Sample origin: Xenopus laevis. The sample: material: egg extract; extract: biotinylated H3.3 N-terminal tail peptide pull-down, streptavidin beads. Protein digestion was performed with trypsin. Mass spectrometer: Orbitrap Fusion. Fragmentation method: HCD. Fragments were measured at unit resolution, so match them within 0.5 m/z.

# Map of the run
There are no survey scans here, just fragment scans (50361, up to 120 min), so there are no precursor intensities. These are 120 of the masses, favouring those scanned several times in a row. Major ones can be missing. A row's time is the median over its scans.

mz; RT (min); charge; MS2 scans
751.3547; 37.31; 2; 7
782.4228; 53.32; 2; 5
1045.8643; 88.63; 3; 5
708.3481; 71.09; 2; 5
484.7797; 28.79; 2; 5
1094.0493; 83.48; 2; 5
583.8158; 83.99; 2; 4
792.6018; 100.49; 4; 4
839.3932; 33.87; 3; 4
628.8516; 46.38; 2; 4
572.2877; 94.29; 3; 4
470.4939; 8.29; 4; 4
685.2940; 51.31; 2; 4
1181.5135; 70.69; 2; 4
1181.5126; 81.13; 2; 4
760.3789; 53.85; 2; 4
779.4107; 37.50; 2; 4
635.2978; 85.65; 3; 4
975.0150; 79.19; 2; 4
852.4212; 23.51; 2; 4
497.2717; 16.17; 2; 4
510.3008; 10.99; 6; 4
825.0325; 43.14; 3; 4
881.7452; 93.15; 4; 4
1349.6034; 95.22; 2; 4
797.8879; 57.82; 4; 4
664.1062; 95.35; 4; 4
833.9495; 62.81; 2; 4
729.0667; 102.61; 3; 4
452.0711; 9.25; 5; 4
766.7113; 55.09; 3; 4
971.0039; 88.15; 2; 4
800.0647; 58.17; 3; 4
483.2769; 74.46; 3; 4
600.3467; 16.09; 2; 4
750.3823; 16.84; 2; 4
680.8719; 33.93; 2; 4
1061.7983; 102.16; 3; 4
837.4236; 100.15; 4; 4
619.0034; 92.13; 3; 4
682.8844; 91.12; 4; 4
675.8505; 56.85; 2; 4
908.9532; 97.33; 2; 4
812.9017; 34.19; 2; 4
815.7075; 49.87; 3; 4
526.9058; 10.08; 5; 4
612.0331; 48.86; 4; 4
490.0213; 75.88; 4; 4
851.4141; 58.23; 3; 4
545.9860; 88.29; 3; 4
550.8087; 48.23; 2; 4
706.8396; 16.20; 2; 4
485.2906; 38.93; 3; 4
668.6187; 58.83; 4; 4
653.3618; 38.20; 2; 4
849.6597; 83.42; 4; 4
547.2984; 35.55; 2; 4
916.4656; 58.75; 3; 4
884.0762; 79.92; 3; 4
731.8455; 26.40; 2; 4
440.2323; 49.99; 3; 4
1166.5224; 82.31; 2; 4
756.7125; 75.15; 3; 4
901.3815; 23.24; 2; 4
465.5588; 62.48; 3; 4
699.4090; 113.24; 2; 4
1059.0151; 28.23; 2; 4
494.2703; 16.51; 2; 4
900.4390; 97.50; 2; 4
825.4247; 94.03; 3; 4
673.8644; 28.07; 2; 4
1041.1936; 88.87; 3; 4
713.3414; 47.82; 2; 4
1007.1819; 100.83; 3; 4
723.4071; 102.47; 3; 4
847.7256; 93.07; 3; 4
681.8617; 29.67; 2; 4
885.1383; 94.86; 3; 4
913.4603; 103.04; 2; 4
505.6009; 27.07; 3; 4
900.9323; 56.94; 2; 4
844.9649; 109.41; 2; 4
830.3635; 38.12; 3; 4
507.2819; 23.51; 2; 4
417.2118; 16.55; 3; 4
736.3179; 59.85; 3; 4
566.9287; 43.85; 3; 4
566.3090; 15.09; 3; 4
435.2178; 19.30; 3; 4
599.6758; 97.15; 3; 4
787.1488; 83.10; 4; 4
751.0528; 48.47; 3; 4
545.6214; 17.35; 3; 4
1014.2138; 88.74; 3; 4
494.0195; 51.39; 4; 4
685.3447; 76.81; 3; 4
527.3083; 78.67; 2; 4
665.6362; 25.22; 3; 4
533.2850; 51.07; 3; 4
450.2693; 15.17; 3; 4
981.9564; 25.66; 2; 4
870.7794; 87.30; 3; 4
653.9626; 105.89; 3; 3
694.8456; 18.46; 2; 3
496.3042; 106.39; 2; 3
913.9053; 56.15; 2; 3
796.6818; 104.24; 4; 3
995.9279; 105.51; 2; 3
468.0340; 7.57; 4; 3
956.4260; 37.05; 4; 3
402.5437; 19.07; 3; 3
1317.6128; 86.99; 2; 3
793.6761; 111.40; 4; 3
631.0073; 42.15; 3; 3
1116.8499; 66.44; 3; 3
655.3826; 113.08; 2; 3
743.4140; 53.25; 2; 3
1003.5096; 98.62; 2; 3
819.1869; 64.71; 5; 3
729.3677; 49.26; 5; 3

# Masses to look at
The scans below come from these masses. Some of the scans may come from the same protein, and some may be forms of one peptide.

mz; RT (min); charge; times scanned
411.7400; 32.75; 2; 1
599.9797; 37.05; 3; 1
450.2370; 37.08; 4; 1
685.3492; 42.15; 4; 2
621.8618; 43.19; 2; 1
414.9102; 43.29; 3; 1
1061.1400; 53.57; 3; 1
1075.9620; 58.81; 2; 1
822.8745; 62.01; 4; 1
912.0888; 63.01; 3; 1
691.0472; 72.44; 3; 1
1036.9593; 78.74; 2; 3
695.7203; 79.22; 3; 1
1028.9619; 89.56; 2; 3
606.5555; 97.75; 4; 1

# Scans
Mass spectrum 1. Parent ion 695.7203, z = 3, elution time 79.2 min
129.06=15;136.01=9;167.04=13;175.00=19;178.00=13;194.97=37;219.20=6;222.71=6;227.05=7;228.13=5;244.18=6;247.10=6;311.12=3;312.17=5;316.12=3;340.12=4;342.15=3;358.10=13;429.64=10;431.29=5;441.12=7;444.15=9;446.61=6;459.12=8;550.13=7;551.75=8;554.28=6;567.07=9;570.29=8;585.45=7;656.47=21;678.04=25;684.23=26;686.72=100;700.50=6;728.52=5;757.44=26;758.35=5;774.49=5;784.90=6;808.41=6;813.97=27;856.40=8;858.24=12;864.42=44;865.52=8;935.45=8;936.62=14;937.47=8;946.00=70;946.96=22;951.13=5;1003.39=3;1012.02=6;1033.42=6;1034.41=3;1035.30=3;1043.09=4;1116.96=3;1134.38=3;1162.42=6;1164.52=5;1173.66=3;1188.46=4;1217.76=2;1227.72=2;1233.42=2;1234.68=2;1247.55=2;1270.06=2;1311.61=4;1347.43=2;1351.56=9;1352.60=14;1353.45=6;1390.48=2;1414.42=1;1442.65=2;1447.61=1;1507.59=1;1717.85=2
Potential peptides: {"GHYTIGKELIDSVLDRIR": "fairly confident, 90%"}
From: a variant or close relative of Tubulin alpha chain (XELAEV_18017872mg, A0A974HTA2)
Interpreted peaks: 175.00 y1 | 444.15 y3 | 222.71 y3++ | 858.24 y7 | 429.64 y7++ | 813.97 y14++ | 864.42 y15++ | 946.00 y16++ | 194.97 b2 | 358.10 b3 | 459.12 b4 | 1227.72 b11 | 1311.61 y11-NH3 | 178.00 b2-NH3 | 340.12 b3-H2O | 441.12 b4-H2O | 554.28 b5-H2O | 167.04 a2 | 757.44 y13++ or b7 | 136.01 imm. Y

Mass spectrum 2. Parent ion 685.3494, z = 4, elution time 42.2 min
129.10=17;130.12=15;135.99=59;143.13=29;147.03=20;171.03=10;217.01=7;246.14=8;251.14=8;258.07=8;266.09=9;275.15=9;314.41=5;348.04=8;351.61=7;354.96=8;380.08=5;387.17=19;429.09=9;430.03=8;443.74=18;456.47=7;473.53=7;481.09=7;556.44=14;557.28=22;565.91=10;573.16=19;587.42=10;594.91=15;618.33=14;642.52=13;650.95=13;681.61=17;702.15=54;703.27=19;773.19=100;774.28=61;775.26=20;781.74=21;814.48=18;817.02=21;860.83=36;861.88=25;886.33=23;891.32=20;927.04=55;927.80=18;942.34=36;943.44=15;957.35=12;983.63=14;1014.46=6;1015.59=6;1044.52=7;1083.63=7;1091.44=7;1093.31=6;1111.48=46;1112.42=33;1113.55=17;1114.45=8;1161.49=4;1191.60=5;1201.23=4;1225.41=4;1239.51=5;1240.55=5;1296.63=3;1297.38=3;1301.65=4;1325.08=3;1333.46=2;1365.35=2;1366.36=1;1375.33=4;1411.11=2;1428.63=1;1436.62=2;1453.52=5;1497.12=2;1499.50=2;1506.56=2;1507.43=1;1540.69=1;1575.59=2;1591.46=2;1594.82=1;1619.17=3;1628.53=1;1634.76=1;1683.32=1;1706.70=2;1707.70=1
Potential peptides: {"RSEAEEAIASFNGHKPPGSSEPITVK": "confident, 99%"}
From: ELAV-like protein 1-B (elavl1-b, Q5U259) (or a close relative)
Interpreted peaks: 147.03 y1 | 246.14 y2 | 557.28 y5 | 1014.46 y10 | 1111.48 y11 | 556.44 y11++ | 565.91 y16+++ | 891.32 y17++ | 594.91 y17+++ | 927.04 y18++ | 618.33 y18+++ | 1083.63 y21++ | 573.16 b5 | 702.15 b6 | 351.61 b6++ | 886.33 b8 | 443.74 b8++ | 957.35 b9 | 1044.52 b10 | 1191.60 b11 | 681.61 b13++ | 1499.50 b14 | 814.48 b15++ | 1091.44 b21++ | 1296.63 b25++ | 129.10 a1 or y1-H2O | 387.17 b7++ or y7++ | 773.19 b7 or y7 | 983.63 y19++ or b19++ | 703.27 b6 M+1 | 1112.42 y11 M+1

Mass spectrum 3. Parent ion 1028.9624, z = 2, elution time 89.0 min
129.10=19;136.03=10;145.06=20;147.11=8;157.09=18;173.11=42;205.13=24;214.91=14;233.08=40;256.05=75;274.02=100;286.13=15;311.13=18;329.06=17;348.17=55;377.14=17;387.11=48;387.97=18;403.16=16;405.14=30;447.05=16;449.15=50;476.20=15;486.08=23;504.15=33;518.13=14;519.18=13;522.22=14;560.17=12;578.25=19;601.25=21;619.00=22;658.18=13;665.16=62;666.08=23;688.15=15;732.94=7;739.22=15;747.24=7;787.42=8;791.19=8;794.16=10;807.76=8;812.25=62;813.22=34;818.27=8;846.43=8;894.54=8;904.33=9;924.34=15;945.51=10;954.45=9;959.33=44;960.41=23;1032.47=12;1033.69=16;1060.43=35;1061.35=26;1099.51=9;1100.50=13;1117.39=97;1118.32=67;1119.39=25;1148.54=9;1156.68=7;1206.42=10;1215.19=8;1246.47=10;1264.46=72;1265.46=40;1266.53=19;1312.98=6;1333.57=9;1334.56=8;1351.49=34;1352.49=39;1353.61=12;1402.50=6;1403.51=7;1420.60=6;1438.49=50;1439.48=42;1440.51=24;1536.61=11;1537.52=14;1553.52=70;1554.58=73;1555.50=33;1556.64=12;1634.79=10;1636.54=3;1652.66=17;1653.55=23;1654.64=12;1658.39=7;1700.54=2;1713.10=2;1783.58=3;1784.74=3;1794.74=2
Potential peptides: {"TATMVDSSFGTFFSETGSGK": "confident, 99%"}
From: a variant or close relative of Tubulin alpha chain (XELAEV_18017872mg, A0A974HTA2)
Interpreted peaks: 147.11 y1 | 348.17 y4 | 449.15 y5 | 578.25 y6 | 665.16 y7 | 812.25 y8 | 959.33 y9 | 1060.43 y10 | 1117.39 y11 | 1264.46 y12 | 1351.49 y13 | 1438.49 y14 | 1553.52 y15 | 1652.66 y16 | 1783.58 y17 | 173.11 b2 | 274.02 b3 | 405.14 b4 | 504.15 b5 | 560.17 y6-H2O | 794.16 y8-H2O | 1246.47 y12-H2O | 1333.57 y13-H2O | 1420.60 y14-H2O | 1536.61 y15-NH3 | 256.05 b3-H2O | 387.11 b4-H2O | 486.08 b5-H2O | 601.25 b6-H2O | 688.15 b7-H2O | 145.06 a2 | 377.14 a4 | 476.20 a5 | 666.08 y7 M+1 | 813.22 y8 M+1 | 960.41 y9 M+1 | 1061.35 y10 M+1 | 1118.32 y11 M+1 | 1265.46 y12 M+1 | 1439.48 y14 M+1 | 1554.58 y15 M+1 | 1784.74 y17 M+1

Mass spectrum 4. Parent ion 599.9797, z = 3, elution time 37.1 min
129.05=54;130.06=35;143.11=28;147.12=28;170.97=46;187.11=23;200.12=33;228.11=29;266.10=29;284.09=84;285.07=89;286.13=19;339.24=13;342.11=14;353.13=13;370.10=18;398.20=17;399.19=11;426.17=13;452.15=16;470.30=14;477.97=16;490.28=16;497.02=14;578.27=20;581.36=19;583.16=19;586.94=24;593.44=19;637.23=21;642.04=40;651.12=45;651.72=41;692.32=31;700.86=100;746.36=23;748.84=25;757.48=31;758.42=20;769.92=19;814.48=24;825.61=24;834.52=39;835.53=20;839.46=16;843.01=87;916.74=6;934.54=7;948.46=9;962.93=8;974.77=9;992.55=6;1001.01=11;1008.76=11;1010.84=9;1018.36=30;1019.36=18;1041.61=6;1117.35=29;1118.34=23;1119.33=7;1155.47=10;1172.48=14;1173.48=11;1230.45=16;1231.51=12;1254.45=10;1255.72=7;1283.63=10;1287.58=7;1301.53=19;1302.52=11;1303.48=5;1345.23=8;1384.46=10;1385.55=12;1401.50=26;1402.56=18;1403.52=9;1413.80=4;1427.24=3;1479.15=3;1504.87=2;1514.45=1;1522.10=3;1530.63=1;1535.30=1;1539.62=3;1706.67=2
Potential peptides: {"LGNLVENNERIFDHK": "confident, 99%"}
From: Eukaryotic translation initiation factor 3 subunit C (eif3c, Q4QR58)
Interpreted peaks: 147.12 y1 | 284.09 y2 | 200.12 y3++ | 1172.48 y9 | 586.94 y9++ | 1301.53 y10 | 651.12 y10++ | 700.86 y11++ | 757.48 y12++ | 814.48 y13++ | 843.01 y14++ | 170.97 b2 | 285.07 b3 | 398.20 b4 | 129.05 y1-H2O | 266.10 y2-H2O | 1155.47 y9-NH3 | 1173.48 y9 M+1 | 1302.52 y10 M+1

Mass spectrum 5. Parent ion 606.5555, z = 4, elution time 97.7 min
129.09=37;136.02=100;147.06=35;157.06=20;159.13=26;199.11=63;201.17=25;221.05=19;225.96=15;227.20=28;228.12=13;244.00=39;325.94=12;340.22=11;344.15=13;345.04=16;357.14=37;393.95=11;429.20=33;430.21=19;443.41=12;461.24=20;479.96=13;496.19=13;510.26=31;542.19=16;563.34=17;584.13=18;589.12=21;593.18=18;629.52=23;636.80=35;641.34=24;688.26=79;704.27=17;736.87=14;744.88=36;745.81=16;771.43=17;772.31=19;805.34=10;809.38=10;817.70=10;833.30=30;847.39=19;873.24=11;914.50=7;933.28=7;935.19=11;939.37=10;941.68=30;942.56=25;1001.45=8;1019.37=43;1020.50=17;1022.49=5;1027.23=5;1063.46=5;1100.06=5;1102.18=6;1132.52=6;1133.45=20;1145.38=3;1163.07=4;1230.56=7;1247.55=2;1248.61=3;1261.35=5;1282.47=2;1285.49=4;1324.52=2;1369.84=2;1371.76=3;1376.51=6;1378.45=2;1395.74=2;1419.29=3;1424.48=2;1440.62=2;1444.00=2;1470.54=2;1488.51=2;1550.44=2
Potential peptides: {"LLSDLDDYLNELWEDKEGKK": "confident, 99%"}
From: Eukaryotic translation initiation factor 3 subunit C (eif3c, Q4QR58)
Interpreted peaks: 147.06 y1 | 461.24 y4 | 589.12 y5 | 704.27 y6 | 833.30 y7 | 1019.37 y8 | 510.26 y8++ | 1132.52 y9 | 688.26 y11++ | 744.88 y12++ | 941.68 y15++ | 227.20 b2 | 429.20 b4 | 542.19 b5 | 772.31 b7 | 935.19 b8 | 129.09 y1-H2O | 1001.45 y8-H2O | 199.11 a2 | 136.02 imm. Y | 159.13 imm. W | 1020.50 y8 M+1

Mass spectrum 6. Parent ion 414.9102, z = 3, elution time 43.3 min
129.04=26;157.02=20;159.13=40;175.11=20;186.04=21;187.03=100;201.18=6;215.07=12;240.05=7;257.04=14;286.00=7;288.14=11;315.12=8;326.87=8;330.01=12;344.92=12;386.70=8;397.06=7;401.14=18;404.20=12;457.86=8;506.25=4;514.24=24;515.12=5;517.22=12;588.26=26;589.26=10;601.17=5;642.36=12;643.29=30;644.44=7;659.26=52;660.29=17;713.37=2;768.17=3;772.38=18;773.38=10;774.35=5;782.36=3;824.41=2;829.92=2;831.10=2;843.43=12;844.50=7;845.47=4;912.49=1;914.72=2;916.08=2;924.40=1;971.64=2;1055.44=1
Potential peptides: {"DVNAAIAAIKTR": "confident, 99%"}
From: Tubulin alpha chain (XELAEV_18017872mg, A0A974HTA2)
Interpreted peaks: 175.11 y1 | 404.20 y3 | 517.22 y4 | 588.26 y5 | 659.26 y6 | 330.01 y6++ | 772.38 y7 | 386.70 y7++ | 843.43 y8 | 457.86 y9++ | 215.07 b2 | 157.02 y1-H2O | 187.03 a2 | 589.26 y5 M+1 | 660.29 y6 M+1 | 773.38 y7 M+1 | 844.50 y8 M+1

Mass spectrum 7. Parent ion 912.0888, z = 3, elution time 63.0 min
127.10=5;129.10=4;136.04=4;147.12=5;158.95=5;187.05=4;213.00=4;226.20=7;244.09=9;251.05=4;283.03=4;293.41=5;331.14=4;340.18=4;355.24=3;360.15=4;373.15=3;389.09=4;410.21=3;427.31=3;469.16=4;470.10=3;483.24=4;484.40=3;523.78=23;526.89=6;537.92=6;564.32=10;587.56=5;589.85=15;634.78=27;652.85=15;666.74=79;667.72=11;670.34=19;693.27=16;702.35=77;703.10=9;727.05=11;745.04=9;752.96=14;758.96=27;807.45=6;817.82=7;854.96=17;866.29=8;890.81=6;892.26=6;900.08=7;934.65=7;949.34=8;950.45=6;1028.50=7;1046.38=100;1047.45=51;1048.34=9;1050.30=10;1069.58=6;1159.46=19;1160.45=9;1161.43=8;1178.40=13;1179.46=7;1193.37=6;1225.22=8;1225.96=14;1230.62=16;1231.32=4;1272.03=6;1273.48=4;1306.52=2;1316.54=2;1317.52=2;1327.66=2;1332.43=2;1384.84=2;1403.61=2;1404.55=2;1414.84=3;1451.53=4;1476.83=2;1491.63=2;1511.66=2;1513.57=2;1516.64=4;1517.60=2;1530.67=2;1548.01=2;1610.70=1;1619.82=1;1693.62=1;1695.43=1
Potential peptides: not identified

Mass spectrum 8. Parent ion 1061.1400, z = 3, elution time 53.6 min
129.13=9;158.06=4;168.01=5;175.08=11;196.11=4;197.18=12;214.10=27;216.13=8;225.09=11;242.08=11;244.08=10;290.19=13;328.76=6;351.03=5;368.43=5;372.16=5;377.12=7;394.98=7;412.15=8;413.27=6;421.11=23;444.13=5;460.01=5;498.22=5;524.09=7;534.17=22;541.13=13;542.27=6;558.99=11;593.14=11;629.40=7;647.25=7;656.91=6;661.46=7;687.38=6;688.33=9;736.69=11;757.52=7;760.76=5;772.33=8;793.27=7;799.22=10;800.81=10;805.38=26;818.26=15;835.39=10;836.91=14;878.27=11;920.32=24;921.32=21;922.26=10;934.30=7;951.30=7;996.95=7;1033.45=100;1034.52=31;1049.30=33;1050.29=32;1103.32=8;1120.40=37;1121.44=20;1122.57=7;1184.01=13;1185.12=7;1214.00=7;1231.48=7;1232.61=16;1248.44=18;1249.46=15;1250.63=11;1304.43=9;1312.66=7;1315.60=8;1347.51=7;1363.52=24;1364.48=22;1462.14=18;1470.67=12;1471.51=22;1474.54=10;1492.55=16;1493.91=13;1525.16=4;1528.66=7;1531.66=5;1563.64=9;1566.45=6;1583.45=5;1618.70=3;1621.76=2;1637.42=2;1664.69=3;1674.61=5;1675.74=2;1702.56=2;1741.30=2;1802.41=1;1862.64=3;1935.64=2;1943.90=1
Potential peptides: {"QLSTEQESKSEQDQAENEAEDSAILMDR": "confident, 99%"}
From: Eukaryotic translation initiation factor 3 subunit C (eif3c, Q4QR58)
Interpreted peaks: 175.08 y1 | 290.19 y2 | 421.11 y3 | 534.17 y4 | 647.25 y5 | 805.38 y7 | 920.32 y8 | 1049.30 y9 | 1120.40 y10 | 1249.46 y11 | 1363.52 y12 | 1492.55 y13 | 1563.64 y14 | 1184.01 y21++ | 1248.44 y22++ | 1470.67 y26++ | 242.08 b2 | 687.38 b6 | 688.33 b12++ | 1618.70 b14 | 1232.61 b22++ | 158.06 y1-NH3 | 1103.32 y10-NH3 | 1231.48 y11-H2O | 1474.54 y13-H2O | 1674.61 y15-NH3 | 225.09 b2-NH3 | 412.15 b4-H2O | 541.13 b5-H2O | 799.22 b7-NH3 | 800.81 b14-H2O++ | 1315.60 b24-H2O++ | 214.10 a2 | 1347.51 a12 | 542.27 b5-H2O M+1 | 1121.44 y10 M+1 | 1250.63 y11 M+1 | 1364.48 y12 M+1 | 1675.74 y15-NH3 M+1

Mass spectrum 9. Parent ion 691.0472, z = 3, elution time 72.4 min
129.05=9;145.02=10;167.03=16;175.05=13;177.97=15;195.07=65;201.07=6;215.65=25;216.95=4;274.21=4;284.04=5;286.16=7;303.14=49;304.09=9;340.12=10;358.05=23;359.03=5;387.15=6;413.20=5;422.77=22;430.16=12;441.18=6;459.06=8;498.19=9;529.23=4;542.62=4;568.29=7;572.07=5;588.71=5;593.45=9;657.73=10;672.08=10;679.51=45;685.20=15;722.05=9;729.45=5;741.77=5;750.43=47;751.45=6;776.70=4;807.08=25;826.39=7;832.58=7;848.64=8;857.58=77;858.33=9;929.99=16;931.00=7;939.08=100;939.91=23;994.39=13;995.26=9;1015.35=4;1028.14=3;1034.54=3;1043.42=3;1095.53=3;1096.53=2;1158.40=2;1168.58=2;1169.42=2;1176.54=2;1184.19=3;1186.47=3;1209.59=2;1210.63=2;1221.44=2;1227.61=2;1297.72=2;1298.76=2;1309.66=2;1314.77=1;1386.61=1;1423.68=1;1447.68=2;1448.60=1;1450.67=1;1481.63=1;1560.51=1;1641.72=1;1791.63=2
Potential peptides: {"GHYTIGKELIDSVLDRVR": "confident, 99%"}
From: Tubulin alpha chain (XELAEV_18017872mg, A0A974HTA2)
Interpreted peaks: 175.05 y1 | 274.21 y2 | 430.16 y3 | 215.65 y3++ | 422.77 y7++ | 593.45 y10++ | 722.05 y12++ | 750.43 y13++ | 807.08 y14++ | 857.58 y15++ | 939.08 y16++ | 672.08 y17+++ | 195.07 b2 | 358.05 b3 | 459.06 b4 | 1227.61 b11 | 1641.72 b15 | 413.20 y3-NH3 | 826.39 y7-H2O | 1168.58 y10-NH3 | 848.64 y15-H2O++ | 929.99 y16-H2O++ | 177.97 b2-NH3 | 340.12 b3-H2O | 441.18 b4-H2O | 1095.53 b10-NH3 | 167.03 a2 | 657.73 b12++ or y11++ | 685.20 parent-H2O+++ | 359.03 b3 M+1 | 1169.42 y10-NH3 M+1

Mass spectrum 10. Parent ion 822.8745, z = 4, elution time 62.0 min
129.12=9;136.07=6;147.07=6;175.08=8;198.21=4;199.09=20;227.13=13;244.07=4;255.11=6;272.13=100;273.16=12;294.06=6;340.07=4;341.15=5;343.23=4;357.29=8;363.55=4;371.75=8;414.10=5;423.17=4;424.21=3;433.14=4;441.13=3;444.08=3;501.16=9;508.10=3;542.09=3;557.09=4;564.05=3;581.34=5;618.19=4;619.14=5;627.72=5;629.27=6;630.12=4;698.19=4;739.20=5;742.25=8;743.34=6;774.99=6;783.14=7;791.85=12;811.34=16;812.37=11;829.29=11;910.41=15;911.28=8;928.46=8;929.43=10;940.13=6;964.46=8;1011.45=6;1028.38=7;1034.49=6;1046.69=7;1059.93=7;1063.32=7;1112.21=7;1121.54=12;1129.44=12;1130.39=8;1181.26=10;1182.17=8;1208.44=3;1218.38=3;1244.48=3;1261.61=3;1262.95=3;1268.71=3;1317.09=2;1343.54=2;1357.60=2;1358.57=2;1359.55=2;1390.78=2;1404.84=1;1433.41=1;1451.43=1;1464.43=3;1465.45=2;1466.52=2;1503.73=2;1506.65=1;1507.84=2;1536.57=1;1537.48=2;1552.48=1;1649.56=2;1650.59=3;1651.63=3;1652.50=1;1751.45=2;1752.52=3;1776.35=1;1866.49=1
Potential peptides: {"AYHEQLSVPEITNACFEYSNQM[Oxidation]VKCDPR": "fairly confident, 90%"}
From: Tubulin alpha chain (XELAEV_18017872mg, A0A974HTA2)
Interpreted peaks: 175.08 y1 | 272.13 y2 | 618.19 y5 | 1011.45 y17++ | 1181.26 y20++ | 501.16 b4 | 629.27 b5 | 742.25 b6 | 371.75 b6++ | 829.29 b7 | 928.46 b8 | 255.11 y2-NH3 | 811.34 b7-H2O | 910.41 b8-H2O | 136.07 imm. Y | 812.37 b7-H2O M+1 | 911.28 b8-H2O M+1

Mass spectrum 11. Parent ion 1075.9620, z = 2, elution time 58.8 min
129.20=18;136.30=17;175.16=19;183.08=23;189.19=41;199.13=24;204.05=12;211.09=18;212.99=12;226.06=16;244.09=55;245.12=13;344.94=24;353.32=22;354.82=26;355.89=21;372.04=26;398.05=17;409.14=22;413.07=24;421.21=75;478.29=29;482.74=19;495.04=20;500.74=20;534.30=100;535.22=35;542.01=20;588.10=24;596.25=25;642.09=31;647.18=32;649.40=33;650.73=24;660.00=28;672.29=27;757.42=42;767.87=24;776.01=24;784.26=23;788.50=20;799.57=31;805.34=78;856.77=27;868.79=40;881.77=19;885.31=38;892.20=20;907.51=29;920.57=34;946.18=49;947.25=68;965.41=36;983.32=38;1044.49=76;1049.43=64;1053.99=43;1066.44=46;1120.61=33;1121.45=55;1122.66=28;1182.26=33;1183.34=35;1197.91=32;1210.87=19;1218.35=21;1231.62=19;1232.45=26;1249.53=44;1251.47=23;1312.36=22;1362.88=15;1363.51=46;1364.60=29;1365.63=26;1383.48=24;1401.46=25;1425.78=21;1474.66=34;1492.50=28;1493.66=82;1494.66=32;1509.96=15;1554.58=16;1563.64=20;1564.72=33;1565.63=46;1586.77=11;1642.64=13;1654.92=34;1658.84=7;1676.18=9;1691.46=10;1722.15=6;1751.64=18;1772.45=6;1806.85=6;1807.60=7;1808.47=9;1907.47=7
Relative to scan 8, the neutral mass is about 1030.49 Da lighter. Shared peaks include that scan's y7, y8, y9, y10, y11, y12, y13 and y14. Shifted by that mass: scan 8's b14 to 588.10 (b5 here).
Potential peptides: {"SEQDQAENEAEDSAILMDR": "confident, 99%"}
From: Eukaryotic translation initiation factor 3 subunit C (eif3c, Q4QR58)
Interpreted peaks: 175.16 y1 | 421.21 y3 | 534.30 y4 | 647.18 y5 | 805.34 y7 | 920.57 y8 | 1049.43 y9 | 1120.61 y10 | 1249.53 y11 | 1363.51 y12 | 1492.50 y13 | 1563.64 y14 | 1806.85 y16 | 588.10 b5 | 1232.45 y11-NH3 | 199.13 b2-H2O | 642.09 b6-NH3 | 885.31 b8-NH3 | 189.19 a2 | 535.22 y4 M+1 | 1364.60 y12 M+1

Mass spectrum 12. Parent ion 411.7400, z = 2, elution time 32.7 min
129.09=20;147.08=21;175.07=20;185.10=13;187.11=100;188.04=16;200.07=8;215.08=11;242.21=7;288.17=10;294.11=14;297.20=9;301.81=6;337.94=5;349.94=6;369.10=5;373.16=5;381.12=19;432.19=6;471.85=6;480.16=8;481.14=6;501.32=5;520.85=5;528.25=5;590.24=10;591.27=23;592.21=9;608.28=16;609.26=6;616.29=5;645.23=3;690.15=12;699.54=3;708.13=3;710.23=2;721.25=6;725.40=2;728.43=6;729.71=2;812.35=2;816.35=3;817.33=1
Potential peptides: {"TLQVSFK": "fairly confident, 95%"}
From: ELAV-like protein 1-B (elavl1-b, Q5U259) (or a close relative)
Interpreted peaks: 147.08 y1 | 294.11 y2 | 381.12 y3 | 480.16 y4 | 608.28 y5 | 721.25 y6 | 215.08 b2 | 129.09 y1-H2O | 590.24 y5-H2O | 591.27 y5-NH3 | 187.11 a2 | 501.32 a5 | 592.21 y5-NH3 M+1 | 609.26 y5 M+1

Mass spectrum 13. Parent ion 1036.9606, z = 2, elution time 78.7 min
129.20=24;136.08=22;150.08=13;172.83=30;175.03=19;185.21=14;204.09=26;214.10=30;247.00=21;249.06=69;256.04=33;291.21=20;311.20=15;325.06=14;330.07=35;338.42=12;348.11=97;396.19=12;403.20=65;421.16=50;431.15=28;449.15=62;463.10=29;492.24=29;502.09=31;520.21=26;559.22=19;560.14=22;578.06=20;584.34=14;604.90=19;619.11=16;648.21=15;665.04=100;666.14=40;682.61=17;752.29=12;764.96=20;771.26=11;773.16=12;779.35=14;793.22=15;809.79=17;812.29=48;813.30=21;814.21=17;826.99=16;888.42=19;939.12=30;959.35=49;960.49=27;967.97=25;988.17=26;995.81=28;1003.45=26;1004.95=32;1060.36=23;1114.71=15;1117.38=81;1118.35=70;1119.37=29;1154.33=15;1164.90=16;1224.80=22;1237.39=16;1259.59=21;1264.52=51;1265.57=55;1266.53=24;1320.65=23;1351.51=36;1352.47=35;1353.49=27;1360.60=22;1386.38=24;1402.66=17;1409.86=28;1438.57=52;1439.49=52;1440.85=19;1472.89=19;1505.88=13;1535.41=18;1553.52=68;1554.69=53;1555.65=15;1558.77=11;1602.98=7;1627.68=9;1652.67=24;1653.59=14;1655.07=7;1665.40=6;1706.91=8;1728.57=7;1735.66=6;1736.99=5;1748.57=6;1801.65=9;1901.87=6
Relative to scan 3, this peptide measures about 16.00 Da heavier. Shared peaks include scan 3's y9, y10, y11, y12, y13, y14, y15 and y16. Moved by the same mass: that scan's b4 to 421.16, b5 to 520.21.
Potential peptides: {"TATM[Oxidation]VDSSFGTFFSETGSGK": "confident, 99%"}
From: a variant or close relative of Tubulin alpha chain (XELAEV_18017872mg, A0A974HTA2)
Interpreted peaks: 204.09 y2 | 291.21 y3 | 348.11 y4 | 449.15 y5 | 578.06 y6 | 665.04 y7 | 812.29 y8 | 959.35 y9 | 1060.36 y10 | 1117.38 y11 | 559.22 y11++ | 1264.52 y12 | 1351.51 y13 | 1438.57 y14 | 1553.52 y15 | 1652.67 y16 | 826.99 y16++ | 172.83 b2 | 421.16 b4 | 520.21 b5 | 330.07 y4-H2O | 431.15 y5-H2O | 560.14 y6-H2O | 648.21 y7-NH3 | 256.04 b3-H2O | 502.09 b5-H2O | 492.24 a5 | 666.14 y7 M+1 | 813.30 y8 M+1 | 960.49 y9 M+1 | 1118.35 y11 M+1 | 1352.47 y13 M+1 | 1439.49 y14 M+1 | 1554.69 y15 M+1 | 1653.59 y16 M+1

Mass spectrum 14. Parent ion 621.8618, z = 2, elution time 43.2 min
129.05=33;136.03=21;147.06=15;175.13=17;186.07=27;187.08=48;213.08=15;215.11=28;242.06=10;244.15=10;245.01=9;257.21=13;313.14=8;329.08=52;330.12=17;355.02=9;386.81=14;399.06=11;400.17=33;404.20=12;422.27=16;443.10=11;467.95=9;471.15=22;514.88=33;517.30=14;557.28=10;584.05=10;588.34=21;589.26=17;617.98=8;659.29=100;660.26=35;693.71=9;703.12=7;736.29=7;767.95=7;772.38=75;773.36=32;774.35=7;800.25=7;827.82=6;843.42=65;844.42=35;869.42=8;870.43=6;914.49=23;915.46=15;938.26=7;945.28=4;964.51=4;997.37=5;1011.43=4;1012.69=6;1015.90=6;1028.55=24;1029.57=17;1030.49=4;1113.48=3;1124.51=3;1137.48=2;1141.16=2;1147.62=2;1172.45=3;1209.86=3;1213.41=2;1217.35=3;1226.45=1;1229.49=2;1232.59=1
The same neutral mass as scan 6, in a different charge state and at about the same time. The peaks in common include scan 6's y1, y3, y4, y5, y6, y7, y7++ and y8.
Potential peptides: {"DVNAAIAAIKTR": "confident, 99%"}
From: Tubulin alpha chain (XELAEV_18017872mg, A0A974HTA2)
Interpreted peaks: 175.13 y1 | 404.20 y3 | 517.30 y4 | 588.34 y5 | 659.29 y6 | 772.38 y7 | 386.81 y7++ | 843.42 y8 | 422.27 y8++ | 914.49 y9 | 1028.55 y10 | 514.88 y10++ | 215.11 b2 | 329.08 b3 | 400.17 b4 | 471.15 b5 | 584.05 b6 | 1011.43 y10-NH3 | 187.08 a2 | 443.10 a5 | 660.26 y6 M+1 | 773.36 y7 M+1 | 844.42 y8 M+1 | 915.46 y9 M+1 | 1029.57 y10 M+1

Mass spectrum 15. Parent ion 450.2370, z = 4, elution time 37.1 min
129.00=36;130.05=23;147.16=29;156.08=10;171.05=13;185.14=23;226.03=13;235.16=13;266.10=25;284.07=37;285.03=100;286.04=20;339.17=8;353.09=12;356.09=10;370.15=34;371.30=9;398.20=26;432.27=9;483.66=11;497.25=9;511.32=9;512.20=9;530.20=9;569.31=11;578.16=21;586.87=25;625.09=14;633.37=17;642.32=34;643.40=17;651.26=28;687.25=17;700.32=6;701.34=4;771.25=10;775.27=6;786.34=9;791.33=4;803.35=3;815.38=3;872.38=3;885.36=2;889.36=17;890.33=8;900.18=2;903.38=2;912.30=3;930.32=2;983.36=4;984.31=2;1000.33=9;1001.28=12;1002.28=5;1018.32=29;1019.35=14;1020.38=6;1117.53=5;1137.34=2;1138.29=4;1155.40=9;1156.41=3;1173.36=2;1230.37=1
Same neutral mass as scan 4, at another charge and at about the same time. The peaks in common include scan 4's b2, b3, b4, y1, y2, y9++ and y10++.
Potential peptides: {"LGNLVENNERIFDHK": "confident, 99%"}
From: Eukaryotic translation initiation factor 3 subunit C (eif3c, Q4QR58)
Interpreted peaks: 147.16 y1 | 284.07 y2 | 815.38 y6 | 530.20 y8++ | 586.87 y9++ | 651.26 y10++ | 171.05 b2 | 285.03 b3 | 398.20 b4 | 497.25 b5 | 983.36 b9 | 700.32 b12++ | 129.00 y1-H2O | 266.10 y2-H2O | 642.32 y5-NH3 or y10-H2O++ | 984.31 b9 M+1

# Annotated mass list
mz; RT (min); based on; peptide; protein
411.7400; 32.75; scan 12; TLQVSFK; elavl1-b (or a close relative)
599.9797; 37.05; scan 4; LGNLVENNERIFDHK; eif3c
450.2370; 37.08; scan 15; LGNLVENNERIFDHK; eif3c
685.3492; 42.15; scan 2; RSEAEEAIASFNGHKPPGSSEPITVK; elavl1-b (or a close relative)
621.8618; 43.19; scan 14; DVNAAIAAIKTR; Tubulin alpha chain (A0A974HTA2)
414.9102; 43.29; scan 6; DVNAAIAAIKTR; Tubulin alpha chain (A0A974HTA2)
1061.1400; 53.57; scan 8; QLSTEQESKSEQDQAENEAEDSAILMDR; eif3c
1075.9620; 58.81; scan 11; SEQDQAENEAEDSAILMDR; eif3c
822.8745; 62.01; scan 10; AYHEQLSVPEITNACFEYSNQM[Oxidation]VKCDPR; Tubulin alpha chain (A0A974HTA2)
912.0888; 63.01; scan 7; unassigned; -
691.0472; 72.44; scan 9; GHYTIGKELIDSVLDRVR; Tubulin alpha chain (A0A974HTA2)
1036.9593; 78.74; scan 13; TATM[Oxidation]VDSSFGTFFSETGSGK; a variant or close relative of Tubulin alpha chain (A0A974HTA2)
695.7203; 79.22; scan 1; GHYTIGKELIDSVLDRIR; a variant or close relative of Tubulin alpha chain (A0A974HTA2)
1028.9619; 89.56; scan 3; TATMVDSSFGTFFSETGSGK; a variant or close relative of Tubulin alpha chain (A0A974HTA2)
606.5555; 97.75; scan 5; LLSDLDDYLNELWEDKEGKK; eif3c

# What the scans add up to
- Scans 1, 3, 6, 9, 10, 13 and 14: 5 peptides of Tubulin alpha chain (XELAEV_18017872mg, A0A974HTA2) or of its close relatives.
- Scans 2 and 12: 2 peptides of ELAV-like protein 1-B (elavl1-b, Q5U259). These scans cover residues 157-182 and 314-320 of its 326 residues. Each could also come from a close relative.
- Scans 4, 5, 8, 11 and 15: 4 peptides of Eukaryotic translation initiation factor 3 subunit C (eif3c, Q4QR58). These scans cover residues 109-128, 525-552 and 865-879 of its 926 residues.